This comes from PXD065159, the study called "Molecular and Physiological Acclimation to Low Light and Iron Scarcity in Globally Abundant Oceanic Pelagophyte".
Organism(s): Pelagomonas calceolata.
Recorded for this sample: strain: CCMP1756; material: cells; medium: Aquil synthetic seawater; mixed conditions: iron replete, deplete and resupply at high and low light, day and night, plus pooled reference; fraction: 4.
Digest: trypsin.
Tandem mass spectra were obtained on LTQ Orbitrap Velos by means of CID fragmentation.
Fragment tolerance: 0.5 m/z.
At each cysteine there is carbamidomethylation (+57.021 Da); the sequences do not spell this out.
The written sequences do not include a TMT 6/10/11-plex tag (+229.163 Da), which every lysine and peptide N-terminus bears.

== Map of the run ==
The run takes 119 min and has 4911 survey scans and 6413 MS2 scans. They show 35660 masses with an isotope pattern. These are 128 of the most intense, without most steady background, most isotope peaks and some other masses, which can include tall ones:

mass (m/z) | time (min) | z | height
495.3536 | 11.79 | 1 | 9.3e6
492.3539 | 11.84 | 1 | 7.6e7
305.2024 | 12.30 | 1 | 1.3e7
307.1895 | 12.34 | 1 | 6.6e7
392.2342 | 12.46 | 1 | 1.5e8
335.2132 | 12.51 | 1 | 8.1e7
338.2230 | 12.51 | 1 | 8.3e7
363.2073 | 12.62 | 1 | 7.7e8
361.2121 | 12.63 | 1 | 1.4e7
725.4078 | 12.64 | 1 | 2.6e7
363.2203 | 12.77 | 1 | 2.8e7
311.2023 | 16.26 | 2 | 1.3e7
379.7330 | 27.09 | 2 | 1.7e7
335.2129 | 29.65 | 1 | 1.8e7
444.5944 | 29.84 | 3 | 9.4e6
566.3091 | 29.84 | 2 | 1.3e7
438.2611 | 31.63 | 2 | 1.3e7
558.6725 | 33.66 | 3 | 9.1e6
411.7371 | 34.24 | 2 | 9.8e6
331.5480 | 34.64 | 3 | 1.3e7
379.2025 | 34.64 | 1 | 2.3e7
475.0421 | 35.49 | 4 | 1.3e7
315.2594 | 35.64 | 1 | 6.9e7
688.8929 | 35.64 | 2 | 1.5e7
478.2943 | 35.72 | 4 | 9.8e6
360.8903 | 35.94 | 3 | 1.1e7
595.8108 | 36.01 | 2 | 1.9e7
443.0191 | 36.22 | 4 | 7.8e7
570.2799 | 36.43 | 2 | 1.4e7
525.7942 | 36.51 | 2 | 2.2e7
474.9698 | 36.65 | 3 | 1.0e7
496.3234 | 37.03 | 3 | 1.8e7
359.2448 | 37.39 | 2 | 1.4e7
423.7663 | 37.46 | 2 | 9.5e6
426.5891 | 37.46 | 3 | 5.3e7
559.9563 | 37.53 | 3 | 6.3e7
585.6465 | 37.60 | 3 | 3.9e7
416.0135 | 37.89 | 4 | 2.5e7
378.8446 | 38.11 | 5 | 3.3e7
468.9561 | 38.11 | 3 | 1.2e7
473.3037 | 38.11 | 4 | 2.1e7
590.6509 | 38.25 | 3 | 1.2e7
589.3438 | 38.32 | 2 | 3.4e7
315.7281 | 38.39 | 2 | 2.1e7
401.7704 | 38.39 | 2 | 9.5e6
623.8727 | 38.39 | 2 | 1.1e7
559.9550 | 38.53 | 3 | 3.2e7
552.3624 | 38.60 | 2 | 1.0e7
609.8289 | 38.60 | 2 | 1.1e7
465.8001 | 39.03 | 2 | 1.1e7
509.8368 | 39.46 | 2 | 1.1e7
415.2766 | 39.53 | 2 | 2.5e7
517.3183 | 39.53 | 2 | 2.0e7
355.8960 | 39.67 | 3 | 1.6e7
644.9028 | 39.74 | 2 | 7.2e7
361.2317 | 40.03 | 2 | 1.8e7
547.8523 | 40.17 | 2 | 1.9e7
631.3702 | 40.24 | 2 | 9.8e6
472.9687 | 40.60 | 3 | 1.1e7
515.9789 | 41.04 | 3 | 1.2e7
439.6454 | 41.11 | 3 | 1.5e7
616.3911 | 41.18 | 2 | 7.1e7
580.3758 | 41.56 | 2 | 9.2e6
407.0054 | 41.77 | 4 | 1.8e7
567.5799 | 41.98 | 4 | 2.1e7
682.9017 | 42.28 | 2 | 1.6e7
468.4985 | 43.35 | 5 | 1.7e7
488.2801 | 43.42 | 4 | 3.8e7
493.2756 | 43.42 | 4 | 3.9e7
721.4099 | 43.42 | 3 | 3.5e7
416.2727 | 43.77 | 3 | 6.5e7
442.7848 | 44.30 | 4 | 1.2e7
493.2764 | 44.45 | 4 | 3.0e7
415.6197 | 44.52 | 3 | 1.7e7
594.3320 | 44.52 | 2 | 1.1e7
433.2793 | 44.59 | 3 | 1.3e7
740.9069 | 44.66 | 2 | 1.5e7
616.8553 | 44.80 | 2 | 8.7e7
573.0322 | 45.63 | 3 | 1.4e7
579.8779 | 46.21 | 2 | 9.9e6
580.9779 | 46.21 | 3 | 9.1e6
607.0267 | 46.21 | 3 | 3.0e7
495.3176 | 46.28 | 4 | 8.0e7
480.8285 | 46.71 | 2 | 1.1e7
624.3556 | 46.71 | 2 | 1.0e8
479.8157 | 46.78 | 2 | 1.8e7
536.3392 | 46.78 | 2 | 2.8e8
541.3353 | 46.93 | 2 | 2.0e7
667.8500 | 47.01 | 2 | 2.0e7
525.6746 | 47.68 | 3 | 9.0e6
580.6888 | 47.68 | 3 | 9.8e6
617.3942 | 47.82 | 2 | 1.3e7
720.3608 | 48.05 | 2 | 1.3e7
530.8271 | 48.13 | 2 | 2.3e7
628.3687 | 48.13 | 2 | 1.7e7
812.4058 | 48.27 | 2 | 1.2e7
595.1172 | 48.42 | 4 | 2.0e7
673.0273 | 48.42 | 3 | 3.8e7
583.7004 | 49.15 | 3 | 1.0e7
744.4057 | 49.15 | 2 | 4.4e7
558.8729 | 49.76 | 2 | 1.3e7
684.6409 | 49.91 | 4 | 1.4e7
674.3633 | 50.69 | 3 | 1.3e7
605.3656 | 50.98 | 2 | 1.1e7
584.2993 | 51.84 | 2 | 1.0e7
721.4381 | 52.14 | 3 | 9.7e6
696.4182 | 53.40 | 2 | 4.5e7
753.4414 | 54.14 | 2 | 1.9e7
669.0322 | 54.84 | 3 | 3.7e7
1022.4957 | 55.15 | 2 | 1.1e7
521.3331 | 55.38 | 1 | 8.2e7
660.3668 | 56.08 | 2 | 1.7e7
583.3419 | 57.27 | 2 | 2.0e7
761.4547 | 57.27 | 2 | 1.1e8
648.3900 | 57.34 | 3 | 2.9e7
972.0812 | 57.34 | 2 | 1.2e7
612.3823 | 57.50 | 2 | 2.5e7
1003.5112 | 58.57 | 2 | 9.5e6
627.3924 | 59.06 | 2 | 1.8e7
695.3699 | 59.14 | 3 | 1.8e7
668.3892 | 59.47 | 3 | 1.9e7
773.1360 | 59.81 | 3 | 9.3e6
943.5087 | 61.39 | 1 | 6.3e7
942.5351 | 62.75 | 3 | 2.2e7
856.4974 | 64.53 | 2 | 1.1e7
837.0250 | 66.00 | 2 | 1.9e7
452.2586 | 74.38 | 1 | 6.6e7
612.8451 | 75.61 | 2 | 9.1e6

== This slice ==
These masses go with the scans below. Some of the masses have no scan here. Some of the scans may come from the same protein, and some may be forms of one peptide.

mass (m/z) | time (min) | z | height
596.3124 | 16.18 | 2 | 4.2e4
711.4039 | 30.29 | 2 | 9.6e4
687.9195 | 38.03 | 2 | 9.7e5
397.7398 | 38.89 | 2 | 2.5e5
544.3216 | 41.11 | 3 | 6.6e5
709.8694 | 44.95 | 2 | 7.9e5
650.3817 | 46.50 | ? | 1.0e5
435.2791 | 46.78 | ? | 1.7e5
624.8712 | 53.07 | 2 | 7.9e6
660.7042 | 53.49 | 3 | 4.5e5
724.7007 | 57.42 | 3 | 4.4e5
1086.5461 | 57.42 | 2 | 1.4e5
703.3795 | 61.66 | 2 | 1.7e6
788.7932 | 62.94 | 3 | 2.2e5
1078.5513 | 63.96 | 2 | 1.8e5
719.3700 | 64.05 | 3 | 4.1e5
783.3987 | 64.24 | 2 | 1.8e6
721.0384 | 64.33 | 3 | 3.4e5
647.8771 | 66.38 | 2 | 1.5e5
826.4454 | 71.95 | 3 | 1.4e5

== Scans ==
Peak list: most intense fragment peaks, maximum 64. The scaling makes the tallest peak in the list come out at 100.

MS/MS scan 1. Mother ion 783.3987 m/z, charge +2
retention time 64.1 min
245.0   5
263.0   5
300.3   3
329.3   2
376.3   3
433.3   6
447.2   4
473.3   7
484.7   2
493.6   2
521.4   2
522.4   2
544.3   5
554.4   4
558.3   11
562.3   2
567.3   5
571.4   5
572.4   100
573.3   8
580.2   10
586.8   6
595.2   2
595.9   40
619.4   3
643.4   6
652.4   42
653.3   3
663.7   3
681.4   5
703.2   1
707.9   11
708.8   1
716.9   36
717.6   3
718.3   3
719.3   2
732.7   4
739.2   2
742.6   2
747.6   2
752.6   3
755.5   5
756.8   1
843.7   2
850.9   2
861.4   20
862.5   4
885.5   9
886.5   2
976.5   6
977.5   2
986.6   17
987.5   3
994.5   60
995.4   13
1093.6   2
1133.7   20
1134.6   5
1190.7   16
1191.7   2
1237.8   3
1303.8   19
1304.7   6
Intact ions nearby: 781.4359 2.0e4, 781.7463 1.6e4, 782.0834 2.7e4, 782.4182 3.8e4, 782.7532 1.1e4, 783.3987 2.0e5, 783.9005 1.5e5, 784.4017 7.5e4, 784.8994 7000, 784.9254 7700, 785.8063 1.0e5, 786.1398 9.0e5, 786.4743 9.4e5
First choice: VGSVPTDTFGLED
Conf.: 99%
Alternative assignments: -
From: PsbP C-terminal domain-containing protein (PECAL_3P17820, A0A8J2WX03)
Annotation:
b4	572.4
y9	994.5
b9	1133.7
b11	1303.8
b8	986.6
b10	1190.7
y9 13C	995.4
y5	580.2
b7	885.5
b4 13C	573.3
b3	473.3
y4	433.3
y9-18	976.5
b11 13C	1304.7
a4	544.3
y6	681.4
y2	263.0
b9 13C	1134.6
b4-18	554.4
y3	376.3
b6-18	752.6
b8 13C	987.5
b10 13C	1191.7
b1	329.3
b7 13C	886.5
y9-18 13C	977.5

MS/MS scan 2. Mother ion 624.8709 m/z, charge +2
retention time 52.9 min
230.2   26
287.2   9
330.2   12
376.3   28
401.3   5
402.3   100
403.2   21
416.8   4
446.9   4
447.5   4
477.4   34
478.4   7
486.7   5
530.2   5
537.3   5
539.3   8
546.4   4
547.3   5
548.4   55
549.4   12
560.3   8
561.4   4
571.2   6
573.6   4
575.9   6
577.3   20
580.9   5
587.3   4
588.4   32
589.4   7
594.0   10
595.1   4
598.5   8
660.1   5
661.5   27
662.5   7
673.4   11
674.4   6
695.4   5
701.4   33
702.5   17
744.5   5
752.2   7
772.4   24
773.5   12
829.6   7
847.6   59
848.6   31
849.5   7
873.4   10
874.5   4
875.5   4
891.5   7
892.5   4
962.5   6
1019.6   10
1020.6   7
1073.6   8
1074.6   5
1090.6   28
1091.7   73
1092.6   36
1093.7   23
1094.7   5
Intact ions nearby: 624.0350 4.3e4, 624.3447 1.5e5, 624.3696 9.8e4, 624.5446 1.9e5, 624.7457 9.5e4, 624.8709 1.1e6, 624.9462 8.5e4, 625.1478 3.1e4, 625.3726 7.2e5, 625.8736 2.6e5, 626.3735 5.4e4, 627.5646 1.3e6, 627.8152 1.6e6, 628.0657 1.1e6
First choice: GDWLATK
Conf.: 99%
Alternative assignments: -
From: DUF305 domain-containing protein (PECAL_6P08780, A0A8J2SZT5)
Annotation:
b2	402.3
y5	847.6
y3	548.4
y2	477.4
b4	701.4
b3	588.4
y5 13C	848.6
y1	376.3
y4	661.5
b5	772.4
b2 13C	403.2
b4 13C	702.5
y3 13C	549.4
b5 13C	773.5
a4	673.4
b6	873.4
b1	287.2
a3	560.3
y5-18	829.6
y4 13C	662.5
y2 13C	478.4
b3 13C	589.4
y6	962.5
a5	744.5
b6 13C	874.5

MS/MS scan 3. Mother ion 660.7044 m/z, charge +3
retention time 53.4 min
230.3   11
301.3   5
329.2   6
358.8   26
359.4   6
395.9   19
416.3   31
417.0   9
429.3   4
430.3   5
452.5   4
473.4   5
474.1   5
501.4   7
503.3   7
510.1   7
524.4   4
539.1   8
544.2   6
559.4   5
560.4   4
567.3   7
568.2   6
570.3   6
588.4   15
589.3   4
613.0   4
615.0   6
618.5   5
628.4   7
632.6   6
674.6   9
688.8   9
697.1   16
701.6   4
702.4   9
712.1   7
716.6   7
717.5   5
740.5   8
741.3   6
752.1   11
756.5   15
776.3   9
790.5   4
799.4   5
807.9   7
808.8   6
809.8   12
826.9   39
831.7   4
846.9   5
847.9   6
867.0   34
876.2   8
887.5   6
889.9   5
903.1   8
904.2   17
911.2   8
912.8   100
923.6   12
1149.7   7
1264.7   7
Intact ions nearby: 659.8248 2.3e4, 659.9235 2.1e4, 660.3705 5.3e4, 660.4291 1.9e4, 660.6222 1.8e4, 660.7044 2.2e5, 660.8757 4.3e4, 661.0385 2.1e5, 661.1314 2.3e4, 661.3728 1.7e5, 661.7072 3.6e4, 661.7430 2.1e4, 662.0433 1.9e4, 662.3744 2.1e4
First choice: VTASPAMFDDAKLR
Conf.: 99%
Alternative assignments: -
From: glutamate--tRNA ligase (PECAL_4P09090, A0A8J2SSU1)
Annotation:
y13^2+	826.9
y5^2+	416.3
y4^2+	358.8
y10^2+	697.1
b4	588.4
b6	756.5
y12^2+	776.3
y11^2+	740.5
y4	716.6
b10	1264.7
b9	1149.7
b3	501.4
b7	887.5
b1	329.2
b4-18	570.3
b12^2+	846.9
b2	430.3
a1	301.3
a3	473.4
b4 13C	589.3
y5	831.7
y8^2+	613.0

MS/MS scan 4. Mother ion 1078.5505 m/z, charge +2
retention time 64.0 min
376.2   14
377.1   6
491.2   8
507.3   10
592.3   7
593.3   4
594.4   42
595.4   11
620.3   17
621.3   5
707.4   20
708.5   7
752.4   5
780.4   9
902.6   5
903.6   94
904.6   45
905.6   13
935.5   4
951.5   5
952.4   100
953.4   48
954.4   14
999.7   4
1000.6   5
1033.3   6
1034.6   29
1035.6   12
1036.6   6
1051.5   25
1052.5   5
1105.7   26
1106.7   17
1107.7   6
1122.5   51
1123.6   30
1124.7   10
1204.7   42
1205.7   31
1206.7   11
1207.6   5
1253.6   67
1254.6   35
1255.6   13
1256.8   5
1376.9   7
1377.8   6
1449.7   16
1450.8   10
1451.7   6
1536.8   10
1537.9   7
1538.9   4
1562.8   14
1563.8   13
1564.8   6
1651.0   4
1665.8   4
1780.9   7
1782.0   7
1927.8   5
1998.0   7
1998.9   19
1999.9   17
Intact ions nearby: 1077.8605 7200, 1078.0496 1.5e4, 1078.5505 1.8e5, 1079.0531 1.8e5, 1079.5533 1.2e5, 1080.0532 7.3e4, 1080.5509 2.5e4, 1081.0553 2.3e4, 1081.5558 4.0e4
First choice: FNECGDVAMPVISMK
Conf.: 99%
Alternative assignments: -
From: DUF305 domain-containing protein (PECAL_6P08780, A0A8J2SZT5)
Annotation:
b6	952.4
y6	903.6
b9	1253.6
b8	1122.5
b6 13C	953.4
y6 13C	904.6
y9	1204.7
y3	594.4
b9 13C	1254.6
y9 13C	1205.7
b8 13C	1123.6
y7	1034.6
y8	1105.7
b7	1051.5
y4	707.4
b3	620.3
y8 13C	1106.7
b11	1449.7
b12	1562.8
y1	376.2
b12 13C	1563.8
y7 13C	1035.6
y3 13C	595.4
y12	1536.8
b11 13C	1450.8
y2	507.3
b4	780.4
b2	491.2
y4 13C	708.5
b14	1780.9
y11	1376.9
b14 13C	1782.0
a3	592.3
y12 13C	1537.9
y11 13C	1377.8
a4	752.4
b7 13C	1052.5
b3 13C	621.3
b6-17	935.5
y13	1665.8

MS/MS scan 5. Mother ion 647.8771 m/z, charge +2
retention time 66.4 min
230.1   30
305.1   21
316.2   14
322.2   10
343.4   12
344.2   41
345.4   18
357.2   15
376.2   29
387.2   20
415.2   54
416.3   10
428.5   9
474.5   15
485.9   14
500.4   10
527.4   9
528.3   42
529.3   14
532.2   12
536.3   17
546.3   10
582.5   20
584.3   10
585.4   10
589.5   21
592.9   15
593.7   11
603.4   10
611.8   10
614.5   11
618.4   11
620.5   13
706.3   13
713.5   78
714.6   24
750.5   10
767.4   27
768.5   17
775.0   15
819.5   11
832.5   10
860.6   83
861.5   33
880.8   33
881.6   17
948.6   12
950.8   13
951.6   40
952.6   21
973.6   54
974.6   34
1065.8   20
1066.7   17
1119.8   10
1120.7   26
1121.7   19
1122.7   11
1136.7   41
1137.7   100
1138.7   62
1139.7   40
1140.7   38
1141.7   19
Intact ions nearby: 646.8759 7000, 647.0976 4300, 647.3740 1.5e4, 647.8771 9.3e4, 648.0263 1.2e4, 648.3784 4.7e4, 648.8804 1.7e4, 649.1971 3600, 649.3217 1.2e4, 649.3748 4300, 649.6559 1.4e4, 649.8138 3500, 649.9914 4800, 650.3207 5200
First choice: NALNAFLFR
Conf.: 99%
Alternative assignments: -
From: AAA+ ATPase domain-containing protein (PECAL_5P22770, A0A8J2SYS2)
Annotation:
b6	860.6
b5	713.5
b7	973.6
b2	415.2
b3	528.3
b1	344.2
y8	951.6
b7 13C	974.6
b6 13C	861.5
y6	767.4
b8	1120.7
b5 13C	714.6
y8 13C	952.6
y4	582.5
a2	387.2
b8 13C	1121.7
y6 13C	768.5
a1	316.2
b3 13C	529.3
y2	322.2
a3	500.4
b2 13C	416.3
a6	832.5

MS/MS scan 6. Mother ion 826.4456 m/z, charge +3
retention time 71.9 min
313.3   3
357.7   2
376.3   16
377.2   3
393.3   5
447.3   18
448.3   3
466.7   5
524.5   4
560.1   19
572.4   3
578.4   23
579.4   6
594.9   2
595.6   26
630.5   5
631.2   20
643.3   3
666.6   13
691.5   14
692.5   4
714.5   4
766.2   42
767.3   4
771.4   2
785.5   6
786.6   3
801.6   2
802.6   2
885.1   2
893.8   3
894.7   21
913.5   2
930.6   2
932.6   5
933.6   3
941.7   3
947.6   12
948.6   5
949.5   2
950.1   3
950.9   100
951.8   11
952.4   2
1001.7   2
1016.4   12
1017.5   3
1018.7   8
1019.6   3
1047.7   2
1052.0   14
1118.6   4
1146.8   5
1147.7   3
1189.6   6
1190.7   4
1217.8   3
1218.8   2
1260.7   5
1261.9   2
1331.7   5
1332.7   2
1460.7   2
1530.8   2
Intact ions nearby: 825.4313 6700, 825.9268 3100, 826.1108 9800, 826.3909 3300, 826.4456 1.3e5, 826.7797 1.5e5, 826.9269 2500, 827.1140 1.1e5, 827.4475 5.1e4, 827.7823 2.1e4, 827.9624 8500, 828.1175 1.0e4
First choice: AAAEAAAFDAAAAQAQQLMAK
Conf.: 99%
Alternative assignments: -
From: 50S ribosomal protein L9, chloroplastic (PCAL00307_LOCUS18175, A0A7S4A3X4)
Annotation:
b18^2+	950.9
b15^2+	766.2
b11^2+	595.6
y3	578.4
b12^2+	631.2
b10^2+	560.1
y2	447.3
y1	376.3
y4	691.5
b13^2+	666.6
b19^2+	1016.4
y6	947.6
y7	1018.7
b7	785.5
y3 13C	579.4
b11	1189.6
b8	932.6
b12	1260.7
b13	1331.7
y6 13C	948.6
y8	1146.8
y4 13C	692.5
b11 13C	1190.7
b10	1118.6
b6	714.5
y2 13C	448.3
b18-18^2+	941.7
y1 13C	377.2
b5	643.3
b7 13C	786.6
y8 13C	1147.7
b8 13C	933.6
b4	572.4
y9	1217.8
b13 13C	1332.7
y5-18	801.6
y6-17	930.6
b17-18^2+	885.1
b9	1047.7
b15	1530.8
y9 13C	1218.8

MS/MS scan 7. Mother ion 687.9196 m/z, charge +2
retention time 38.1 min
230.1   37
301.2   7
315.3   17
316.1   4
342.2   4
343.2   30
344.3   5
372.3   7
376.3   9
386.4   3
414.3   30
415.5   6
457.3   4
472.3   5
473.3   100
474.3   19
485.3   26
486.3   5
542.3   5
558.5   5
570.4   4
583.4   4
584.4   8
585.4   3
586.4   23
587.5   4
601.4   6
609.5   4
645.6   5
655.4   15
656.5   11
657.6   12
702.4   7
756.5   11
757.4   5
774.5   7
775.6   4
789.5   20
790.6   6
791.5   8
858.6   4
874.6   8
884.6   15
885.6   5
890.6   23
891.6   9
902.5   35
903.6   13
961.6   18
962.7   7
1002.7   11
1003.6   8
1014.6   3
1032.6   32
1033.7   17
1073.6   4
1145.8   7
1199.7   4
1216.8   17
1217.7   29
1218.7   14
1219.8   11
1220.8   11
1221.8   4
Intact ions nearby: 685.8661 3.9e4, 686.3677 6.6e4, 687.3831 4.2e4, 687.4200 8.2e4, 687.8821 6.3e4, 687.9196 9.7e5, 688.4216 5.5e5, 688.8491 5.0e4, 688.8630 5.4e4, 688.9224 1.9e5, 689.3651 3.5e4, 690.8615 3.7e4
First choice: IAATSTQPK
Conf.: 99%
Alternative assignments: -
From: glutamate--tRNA ligase (PECAL_4P09090, A0A8J2SSU1)
Annotation:
y2	473.3
b7	902.5
y8	1032.6
b2	414.3
b1	343.2
b3	485.3
b4	586.4
y6	890.6
y5	789.5
y2 13C	474.3
y7	961.6
a1	315.3
y8 13C	1033.7
b7-18	884.6
b5-18	655.4
b7 13C	903.6
b6-18	756.5
y1	376.3
y6 13C	891.6
y3-17	584.4
a7	874.6
b6	774.5
y7 13C	962.7
y3	601.4
b2 13C	415.5
y5 13C	790.6
a4	558.5
b6-18 13C	757.4
b3 13C	486.3
y3-18	583.4
b6 13C	775.6
b4 13C	587.5
a3	457.3
y3-17 13C	585.4
y8-18	1014.6

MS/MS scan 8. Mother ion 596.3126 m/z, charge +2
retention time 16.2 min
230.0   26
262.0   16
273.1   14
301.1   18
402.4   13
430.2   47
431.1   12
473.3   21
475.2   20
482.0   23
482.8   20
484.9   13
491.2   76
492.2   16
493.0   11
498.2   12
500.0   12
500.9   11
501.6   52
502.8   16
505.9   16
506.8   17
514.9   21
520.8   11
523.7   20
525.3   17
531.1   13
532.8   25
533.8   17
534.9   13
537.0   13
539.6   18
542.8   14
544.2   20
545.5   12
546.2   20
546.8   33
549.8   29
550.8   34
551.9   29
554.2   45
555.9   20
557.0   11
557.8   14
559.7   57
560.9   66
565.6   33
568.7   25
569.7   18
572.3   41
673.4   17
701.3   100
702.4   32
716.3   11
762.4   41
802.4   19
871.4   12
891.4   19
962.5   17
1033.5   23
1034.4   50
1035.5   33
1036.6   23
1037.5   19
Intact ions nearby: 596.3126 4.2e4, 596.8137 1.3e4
First choice: AEAAETSQR
Conf.: 99%
Alternative assignments: -
From: Uncharacterized protein (PCAL00307_LOCUS631, A0A7S3ZJL9)
Annotation:
b5	701.3
y4	491.2
b2	430.2
b4	572.3
y7	762.4
b5 13C	702.4
a3 or y4-18	473.3
y8	891.4
b6	802.4
b1	301.1
y4 13C	492.2
b7-18	871.4
b2 13C	431.1

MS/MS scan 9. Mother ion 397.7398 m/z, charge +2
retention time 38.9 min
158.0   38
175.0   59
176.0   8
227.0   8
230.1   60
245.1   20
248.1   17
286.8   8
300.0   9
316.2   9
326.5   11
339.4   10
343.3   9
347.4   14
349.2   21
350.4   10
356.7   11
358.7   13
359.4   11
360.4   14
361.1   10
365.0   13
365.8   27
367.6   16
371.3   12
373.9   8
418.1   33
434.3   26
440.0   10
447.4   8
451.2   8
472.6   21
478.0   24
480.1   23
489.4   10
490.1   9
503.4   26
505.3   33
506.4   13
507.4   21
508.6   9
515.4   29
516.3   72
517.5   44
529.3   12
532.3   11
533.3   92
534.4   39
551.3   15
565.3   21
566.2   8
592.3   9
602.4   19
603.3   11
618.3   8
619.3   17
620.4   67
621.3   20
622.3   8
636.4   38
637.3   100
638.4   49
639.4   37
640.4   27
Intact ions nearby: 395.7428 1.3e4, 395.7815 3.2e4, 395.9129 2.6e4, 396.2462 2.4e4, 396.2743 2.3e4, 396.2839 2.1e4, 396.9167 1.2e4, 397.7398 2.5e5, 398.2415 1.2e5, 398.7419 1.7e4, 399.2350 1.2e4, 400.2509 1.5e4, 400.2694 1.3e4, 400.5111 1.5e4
First choice: unidentified

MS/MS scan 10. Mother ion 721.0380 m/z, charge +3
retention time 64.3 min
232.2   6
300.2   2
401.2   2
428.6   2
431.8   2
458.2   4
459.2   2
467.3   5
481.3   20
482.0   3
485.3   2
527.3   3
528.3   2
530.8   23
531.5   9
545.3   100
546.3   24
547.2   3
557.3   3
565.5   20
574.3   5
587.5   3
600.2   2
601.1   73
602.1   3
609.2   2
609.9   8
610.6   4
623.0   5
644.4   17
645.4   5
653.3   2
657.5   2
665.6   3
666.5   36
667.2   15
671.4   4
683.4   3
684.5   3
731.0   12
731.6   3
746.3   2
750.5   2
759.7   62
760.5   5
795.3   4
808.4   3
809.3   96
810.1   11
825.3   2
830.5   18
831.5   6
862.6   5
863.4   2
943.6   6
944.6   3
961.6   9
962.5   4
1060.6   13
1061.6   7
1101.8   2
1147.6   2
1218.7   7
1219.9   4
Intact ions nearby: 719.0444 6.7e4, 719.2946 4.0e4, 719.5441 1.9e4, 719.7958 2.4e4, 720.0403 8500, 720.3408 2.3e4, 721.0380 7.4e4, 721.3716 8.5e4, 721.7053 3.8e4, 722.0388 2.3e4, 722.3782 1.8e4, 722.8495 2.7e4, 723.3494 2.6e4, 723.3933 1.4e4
First choice: VVDGM(+15.99)DVVSAIEGVPTDGR
Conf.: 99%
Alternative assignments: -
From: Peptidyl-prolyl cis-trans isomerase (PCAL00307_LOCUS11582, A0A7S3ZWK9)
Annotation:
y5	545.3
b14^2+	809.3
y12^2+	601.1
b13^2+	759.7
b11^2+	666.5
y5 13C	546.3
b8^2+	530.8
b7^2+	481.3
b9-18^2+	565.5
y8	830.5
y6	644.4
b8	1060.6
b12^2+	731.0
b7	961.6
b10^2+	609.9
b8 13C	1061.6
b10	1218.7
y2	232.2
y8 13C	831.5
b6	862.6
b9^2+	574.3
y6 13C	645.4
b10 13C	1219.9
b7 13C	962.5
y5-18	527.3
y7-18	683.4
b9	1147.6
b11-18^2+	657.5
b6 13C	863.4

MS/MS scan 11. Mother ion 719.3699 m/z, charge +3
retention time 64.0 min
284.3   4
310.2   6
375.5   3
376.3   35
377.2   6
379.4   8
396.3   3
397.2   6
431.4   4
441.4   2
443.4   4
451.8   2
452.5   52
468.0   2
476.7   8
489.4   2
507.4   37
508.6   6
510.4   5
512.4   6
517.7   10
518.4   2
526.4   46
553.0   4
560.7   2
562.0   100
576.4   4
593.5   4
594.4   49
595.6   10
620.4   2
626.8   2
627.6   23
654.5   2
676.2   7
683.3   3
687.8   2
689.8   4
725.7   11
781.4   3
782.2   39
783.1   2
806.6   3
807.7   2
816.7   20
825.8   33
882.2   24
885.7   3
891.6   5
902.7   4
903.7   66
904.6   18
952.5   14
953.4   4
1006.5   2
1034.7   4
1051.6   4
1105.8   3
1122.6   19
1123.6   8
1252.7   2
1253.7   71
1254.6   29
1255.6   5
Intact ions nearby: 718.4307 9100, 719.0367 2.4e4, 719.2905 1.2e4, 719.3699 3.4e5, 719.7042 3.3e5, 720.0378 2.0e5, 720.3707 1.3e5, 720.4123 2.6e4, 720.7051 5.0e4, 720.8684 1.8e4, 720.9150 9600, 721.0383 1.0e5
Same neutral mass as scan 4, at another charge and at about the same time. The peaks in common include that scan's b8, b9, y1, y2, y3, y6, y7 and y8.
First choice: FNECGDVAMPVISMK
Conf.: 99%
Alternative assignments: -
From: DUF305 domain-containing protein (PECAL_6P08780, A0A8J2SZT5)
Annotation:
b8^2+	562.0
b9	1253.7
y6	903.7
y6^2+	452.5
y3	594.4
b7^2+	526.4
b12^2+	782.2
y2	507.4
y1	376.3
b13^2+	825.8
b9 13C	1254.6
b14-18^2+ or y14-17^2+	882.2
b9^2+	627.6
b13-18^2+	816.7
b8	1122.6
y6 13C	904.6
b6	952.5
b11^2+	725.7
y3 13C	595.6
b8 13C	1123.6
y2 13C	508.6
y1 13C	377.2
y7	1034.7
b6 13C	953.4
y3-18	576.4
b7	1051.6
y5	806.6
y8	1105.8
y6-18	885.7
b3	620.4
y5 13C	807.7
y2-18	489.4

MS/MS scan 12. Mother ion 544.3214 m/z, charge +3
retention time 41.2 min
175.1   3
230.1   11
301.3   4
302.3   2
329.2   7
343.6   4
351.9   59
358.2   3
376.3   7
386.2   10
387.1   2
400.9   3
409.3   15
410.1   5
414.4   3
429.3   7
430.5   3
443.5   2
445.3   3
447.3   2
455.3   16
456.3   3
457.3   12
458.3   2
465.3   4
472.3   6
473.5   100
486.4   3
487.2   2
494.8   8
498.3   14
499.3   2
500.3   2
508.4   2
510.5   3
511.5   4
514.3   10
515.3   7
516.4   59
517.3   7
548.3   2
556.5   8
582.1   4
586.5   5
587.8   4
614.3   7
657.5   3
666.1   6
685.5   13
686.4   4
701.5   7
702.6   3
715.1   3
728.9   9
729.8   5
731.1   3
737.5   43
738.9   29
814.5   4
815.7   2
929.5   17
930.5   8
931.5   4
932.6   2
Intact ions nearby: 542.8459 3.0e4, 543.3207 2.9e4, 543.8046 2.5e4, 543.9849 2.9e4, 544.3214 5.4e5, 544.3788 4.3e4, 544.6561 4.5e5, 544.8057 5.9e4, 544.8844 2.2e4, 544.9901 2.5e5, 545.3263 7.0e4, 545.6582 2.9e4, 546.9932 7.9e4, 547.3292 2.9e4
First choice: AGVVEEDVAKR
Conf.: 99%
Alternative assignments: -
From: Glycine cleavage system P protein (PCAL00307_LOCUS17390, A0A7S4A344)
Annotation:
y6^2+	473.5
y4^2+	351.9
b7	929.5
y5^2+	409.3
b5	685.5
b3	457.3
b10^2+	728.9
b7 13C	930.5
b4	556.5
a3	429.3
y10^2+	666.1
b1	301.3
b6	814.5
b5 13C	686.4
y1	175.1
b2	358.2
b3 13C	458.3
b6 13C	815.7

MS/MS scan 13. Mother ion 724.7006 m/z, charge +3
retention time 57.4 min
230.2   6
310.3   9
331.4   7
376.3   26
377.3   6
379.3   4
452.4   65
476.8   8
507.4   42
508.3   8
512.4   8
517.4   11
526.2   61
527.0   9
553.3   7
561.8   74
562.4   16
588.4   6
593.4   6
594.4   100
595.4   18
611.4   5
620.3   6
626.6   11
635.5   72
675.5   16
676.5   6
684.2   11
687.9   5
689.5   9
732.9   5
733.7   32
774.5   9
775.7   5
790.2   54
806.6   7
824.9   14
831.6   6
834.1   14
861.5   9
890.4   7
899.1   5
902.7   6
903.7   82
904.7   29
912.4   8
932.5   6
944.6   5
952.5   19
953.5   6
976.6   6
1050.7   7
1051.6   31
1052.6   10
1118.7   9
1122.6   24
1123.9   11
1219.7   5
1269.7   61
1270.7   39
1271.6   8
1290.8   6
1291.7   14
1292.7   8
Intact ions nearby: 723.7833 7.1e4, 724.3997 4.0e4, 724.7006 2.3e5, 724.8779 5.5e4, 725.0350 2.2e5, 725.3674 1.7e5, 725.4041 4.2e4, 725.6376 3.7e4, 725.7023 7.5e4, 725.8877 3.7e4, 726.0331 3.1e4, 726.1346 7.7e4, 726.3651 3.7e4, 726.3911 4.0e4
Relative to scan 11, this peptide measures about 15.99 Da heavier. The peaks in common include that scan's b7, b8, y1, y2, y3, y5, y6 and y6^2+. Shifted by that mass, divided by the ion's charge: scan 11's b9 to 1269.7, b9^2+ to 635.5, b11^2+ to 733.7, b12^2+ to 790.2, y7 to 1050.7.
First choice: FNECGDVAM(+15.99)PVISMK
Conf.: 99%
Alternative assignments: -
From: DUF305 domain-containing protein (PECAL_6P08780, A0A8J2SZT5)
Annotation:
y3	594.4
y6	903.7
b8^2+ or y8^2+	561.8
b9^2+	635.5
y6^2+	452.4
y7^2+ or b7^2+	526.2
b9	1269.7
b12^2+	790.2
y2	507.4
b9 13C	1270.7
b11^2+	733.7
b7	1051.6
y6 13C	904.7
y1	376.3
b8	1122.6
b6	952.5
y3 13C	595.4
b9-18^2+	626.6
b10^2+	684.2
b7 13C	1052.6
y4-18	689.5
y2 13C	508.3
y5	806.6
y7	1050.7
b6 13C	953.5
b3	620.3

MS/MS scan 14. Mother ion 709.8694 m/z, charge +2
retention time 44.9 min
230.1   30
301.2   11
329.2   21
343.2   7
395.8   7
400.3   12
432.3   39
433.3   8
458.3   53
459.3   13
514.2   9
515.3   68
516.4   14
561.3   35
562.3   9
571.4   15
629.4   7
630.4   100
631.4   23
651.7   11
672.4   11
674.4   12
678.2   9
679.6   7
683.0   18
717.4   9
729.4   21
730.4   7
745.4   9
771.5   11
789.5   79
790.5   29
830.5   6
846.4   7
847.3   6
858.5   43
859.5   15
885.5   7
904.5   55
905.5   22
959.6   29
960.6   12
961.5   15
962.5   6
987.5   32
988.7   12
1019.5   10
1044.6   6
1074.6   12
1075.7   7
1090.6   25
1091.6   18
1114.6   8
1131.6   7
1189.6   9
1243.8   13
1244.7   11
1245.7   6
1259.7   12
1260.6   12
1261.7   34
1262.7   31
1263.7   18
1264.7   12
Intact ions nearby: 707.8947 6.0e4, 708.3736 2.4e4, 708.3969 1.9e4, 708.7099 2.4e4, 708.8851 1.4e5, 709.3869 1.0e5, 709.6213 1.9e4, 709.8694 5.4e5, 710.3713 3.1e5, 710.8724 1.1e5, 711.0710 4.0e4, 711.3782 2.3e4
First choice: VADDVEEGSLR
Conf.: 99%
Alternative assignments: -
From: non-specific serine/threonine protein kinase (PCAL00307_LOCUS10972, A0A7S4E7Z7)
Annotation:
b4	630.4
y7	789.5
b3	515.3
y8	904.5
b6	858.5
y4	432.3
y5	561.3
b7	987.5
y7 13C	790.5
y10	1090.6
b4 13C	631.4
y8 13C	905.5
b1	329.2
b5	729.4
y10 13C	1091.6
b6 13C	859.5
b3 13C	516.4
b7 13C	988.7
b2	400.3
y7-18	771.5
a1	301.2
y6-18	672.4
b10	1244.7
y9	1019.5
y5 13C	562.3
b9-17	1114.6
y4 13C	433.3
b9	1131.6
b5 13C	730.4
a6	830.5
b8	1044.6
b10 13C	1245.7

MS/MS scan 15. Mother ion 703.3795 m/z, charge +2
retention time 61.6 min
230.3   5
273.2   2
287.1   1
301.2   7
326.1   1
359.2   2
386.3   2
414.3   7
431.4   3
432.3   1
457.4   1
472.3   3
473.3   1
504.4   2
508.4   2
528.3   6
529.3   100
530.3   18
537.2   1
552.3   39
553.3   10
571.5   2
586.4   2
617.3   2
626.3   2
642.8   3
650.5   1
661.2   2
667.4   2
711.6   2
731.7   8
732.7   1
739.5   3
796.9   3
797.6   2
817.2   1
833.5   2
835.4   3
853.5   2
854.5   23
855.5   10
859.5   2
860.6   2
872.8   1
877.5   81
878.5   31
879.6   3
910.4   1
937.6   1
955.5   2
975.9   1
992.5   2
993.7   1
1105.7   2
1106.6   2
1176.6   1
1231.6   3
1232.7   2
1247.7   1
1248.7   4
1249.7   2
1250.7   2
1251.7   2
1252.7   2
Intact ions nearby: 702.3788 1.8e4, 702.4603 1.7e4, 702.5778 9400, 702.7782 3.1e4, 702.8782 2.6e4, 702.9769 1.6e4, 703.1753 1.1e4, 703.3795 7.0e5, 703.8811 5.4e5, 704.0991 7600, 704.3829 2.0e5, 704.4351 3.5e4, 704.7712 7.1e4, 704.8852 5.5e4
First choice: ALDPLDTFER
Conf.: 99%
Alternative assignments: -
From: Glycine cleavage system P protein (PCAL00307_LOCUS17390, A0A7S4A344)
Annotation:
b3	529.3
y7	877.5
y4	552.3
y7 13C	878.5
b6	854.5
b3 13C	530.3
b6 13C	855.5
b2	414.3
b1	301.2
b9	1231.6
b5	739.5
a1	273.2
y7-17	860.6
b7	955.5
b9 13C	1232.7

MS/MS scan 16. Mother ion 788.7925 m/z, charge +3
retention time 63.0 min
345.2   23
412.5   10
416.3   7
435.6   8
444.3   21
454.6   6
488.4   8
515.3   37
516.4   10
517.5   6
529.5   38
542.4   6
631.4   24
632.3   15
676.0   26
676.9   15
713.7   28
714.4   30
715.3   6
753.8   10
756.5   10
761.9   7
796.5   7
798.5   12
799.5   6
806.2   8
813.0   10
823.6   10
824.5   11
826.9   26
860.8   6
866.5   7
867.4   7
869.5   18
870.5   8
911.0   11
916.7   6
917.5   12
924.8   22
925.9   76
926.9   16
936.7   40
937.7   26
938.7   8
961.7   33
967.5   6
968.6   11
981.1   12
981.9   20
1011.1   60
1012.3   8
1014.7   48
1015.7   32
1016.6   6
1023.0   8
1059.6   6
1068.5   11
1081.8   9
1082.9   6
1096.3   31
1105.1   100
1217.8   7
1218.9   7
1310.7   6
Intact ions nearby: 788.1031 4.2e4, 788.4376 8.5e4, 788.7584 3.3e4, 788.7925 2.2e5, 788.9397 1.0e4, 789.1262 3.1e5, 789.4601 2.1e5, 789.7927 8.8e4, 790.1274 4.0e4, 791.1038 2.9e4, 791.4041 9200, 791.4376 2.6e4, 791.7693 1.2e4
First choice: DVAPGEAVLLRPGFPVLTQR
Conf.: 99%
Alternative assignments: -
From: Amidophosphoribosyltransferase (PECAL_6P13940, A0A8J2X3M6)
Annotation:
y17^2+	925.9
y9	1014.7
b3	515.3
y9 13C	1015.7
b11^2+	676.0
b14^2+	826.9
b1	345.2
b16^2+	924.8
b2	444.3
b7	869.5
b17^2+	981.1
y8	917.5
b6	798.5
b8	968.6
b3 13C	516.4
b7 13C	870.5
a2	416.3
y17-18^2+	916.7
b6 13C	799.5

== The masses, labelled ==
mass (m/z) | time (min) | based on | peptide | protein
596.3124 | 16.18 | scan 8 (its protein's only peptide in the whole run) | AEAAETSQR | Uncharacterized protein (A0A7S3ZJL9) (rests on one peptide)
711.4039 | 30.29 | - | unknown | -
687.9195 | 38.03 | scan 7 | IAATSTQPK | glutamate--tRNA ligase (A0A8J2SSU1)
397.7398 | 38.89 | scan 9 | unknown | -
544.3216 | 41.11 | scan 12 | AGVVEEDVAKR | Glycine cleavage system P protein (A0A7S4A344)
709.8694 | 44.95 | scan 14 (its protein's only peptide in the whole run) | VADDVEEGSLR | non-specific serine/threonine protein kinase (A0A7S4E7Z7) (rests on one peptide)
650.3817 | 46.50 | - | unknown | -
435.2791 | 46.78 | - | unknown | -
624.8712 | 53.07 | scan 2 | GDWLATK | DUF305 domain-containing protein (A0A8J2SZT5)
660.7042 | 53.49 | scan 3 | VTASPAMFDDAKLR | glutamate--tRNA ligase (A0A8J2SSU1)
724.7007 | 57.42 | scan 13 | FNECGDVAM(+15.99)PVISMK | DUF305 domain-containing protein (A0A8J2SZT5)
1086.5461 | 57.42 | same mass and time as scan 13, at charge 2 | FNECGDVAM(+15.99)PVISMK | DUF305 domain-containing protein (A0A8J2SZT5)
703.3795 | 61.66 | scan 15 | ALDPLDTFER | Glycine cleavage system P protein (A0A7S4A344)
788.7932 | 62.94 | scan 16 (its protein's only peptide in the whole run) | DVAPGEAVLLRPGFPVLTQR | Amidophosphoribosyltransferase (A0A8J2X3M6) (rests on one peptide)
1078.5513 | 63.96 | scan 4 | FNECGDVAMPVISMK | DUF305 domain-containing protein (A0A8J2SZT5)
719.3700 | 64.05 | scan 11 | FNECGDVAMPVISMK | DUF305 domain-containing protein (A0A8J2SZT5)
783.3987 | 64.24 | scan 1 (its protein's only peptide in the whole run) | VGSVPTDTFGLED | PsbP C-terminal domain-containing protein (A0A8J2WX03) (rests on one peptide)
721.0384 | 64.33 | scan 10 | VVDGM(+15.99)DVVSAIEGVPTDGR | Peptidyl-prolyl cis-trans isomerase (A0A7S3ZWK9)
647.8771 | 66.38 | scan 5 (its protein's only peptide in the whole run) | NALNAFLFR | AAA+ ATPase domain-containing protein (A0A8J2SYS2) (rests on one peptide)
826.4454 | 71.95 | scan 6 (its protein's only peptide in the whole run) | AAAEAAAFDAAAAQAQQLMAK | 50S ribosomal protein L9, chloroplastic (A0A7S4A3X4) (rests on one peptide)

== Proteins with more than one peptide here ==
- Scans 2, 4, 11 and 13: 2 peptides of DUF305 domain-containing protein (PECAL_6P08780, A0A8J2SZT5). These scans cover residues 531-545 and 641-647 of its 883 residues.
- Scans 3 and 7: 2 peptides of glutamate--tRNA ligase (PECAL_4P09090, A0A8J2SSU1). These scans cover residues 367-380 and 425-433 of its 642 residues.
- Scans 12 and 15: 2 peptides of Glycine cleavage system P protein (PCAL00307_LOCUS17390, A0A7S4A344). These scans cover residues 46-55 and 866-876 of its 1001 residues.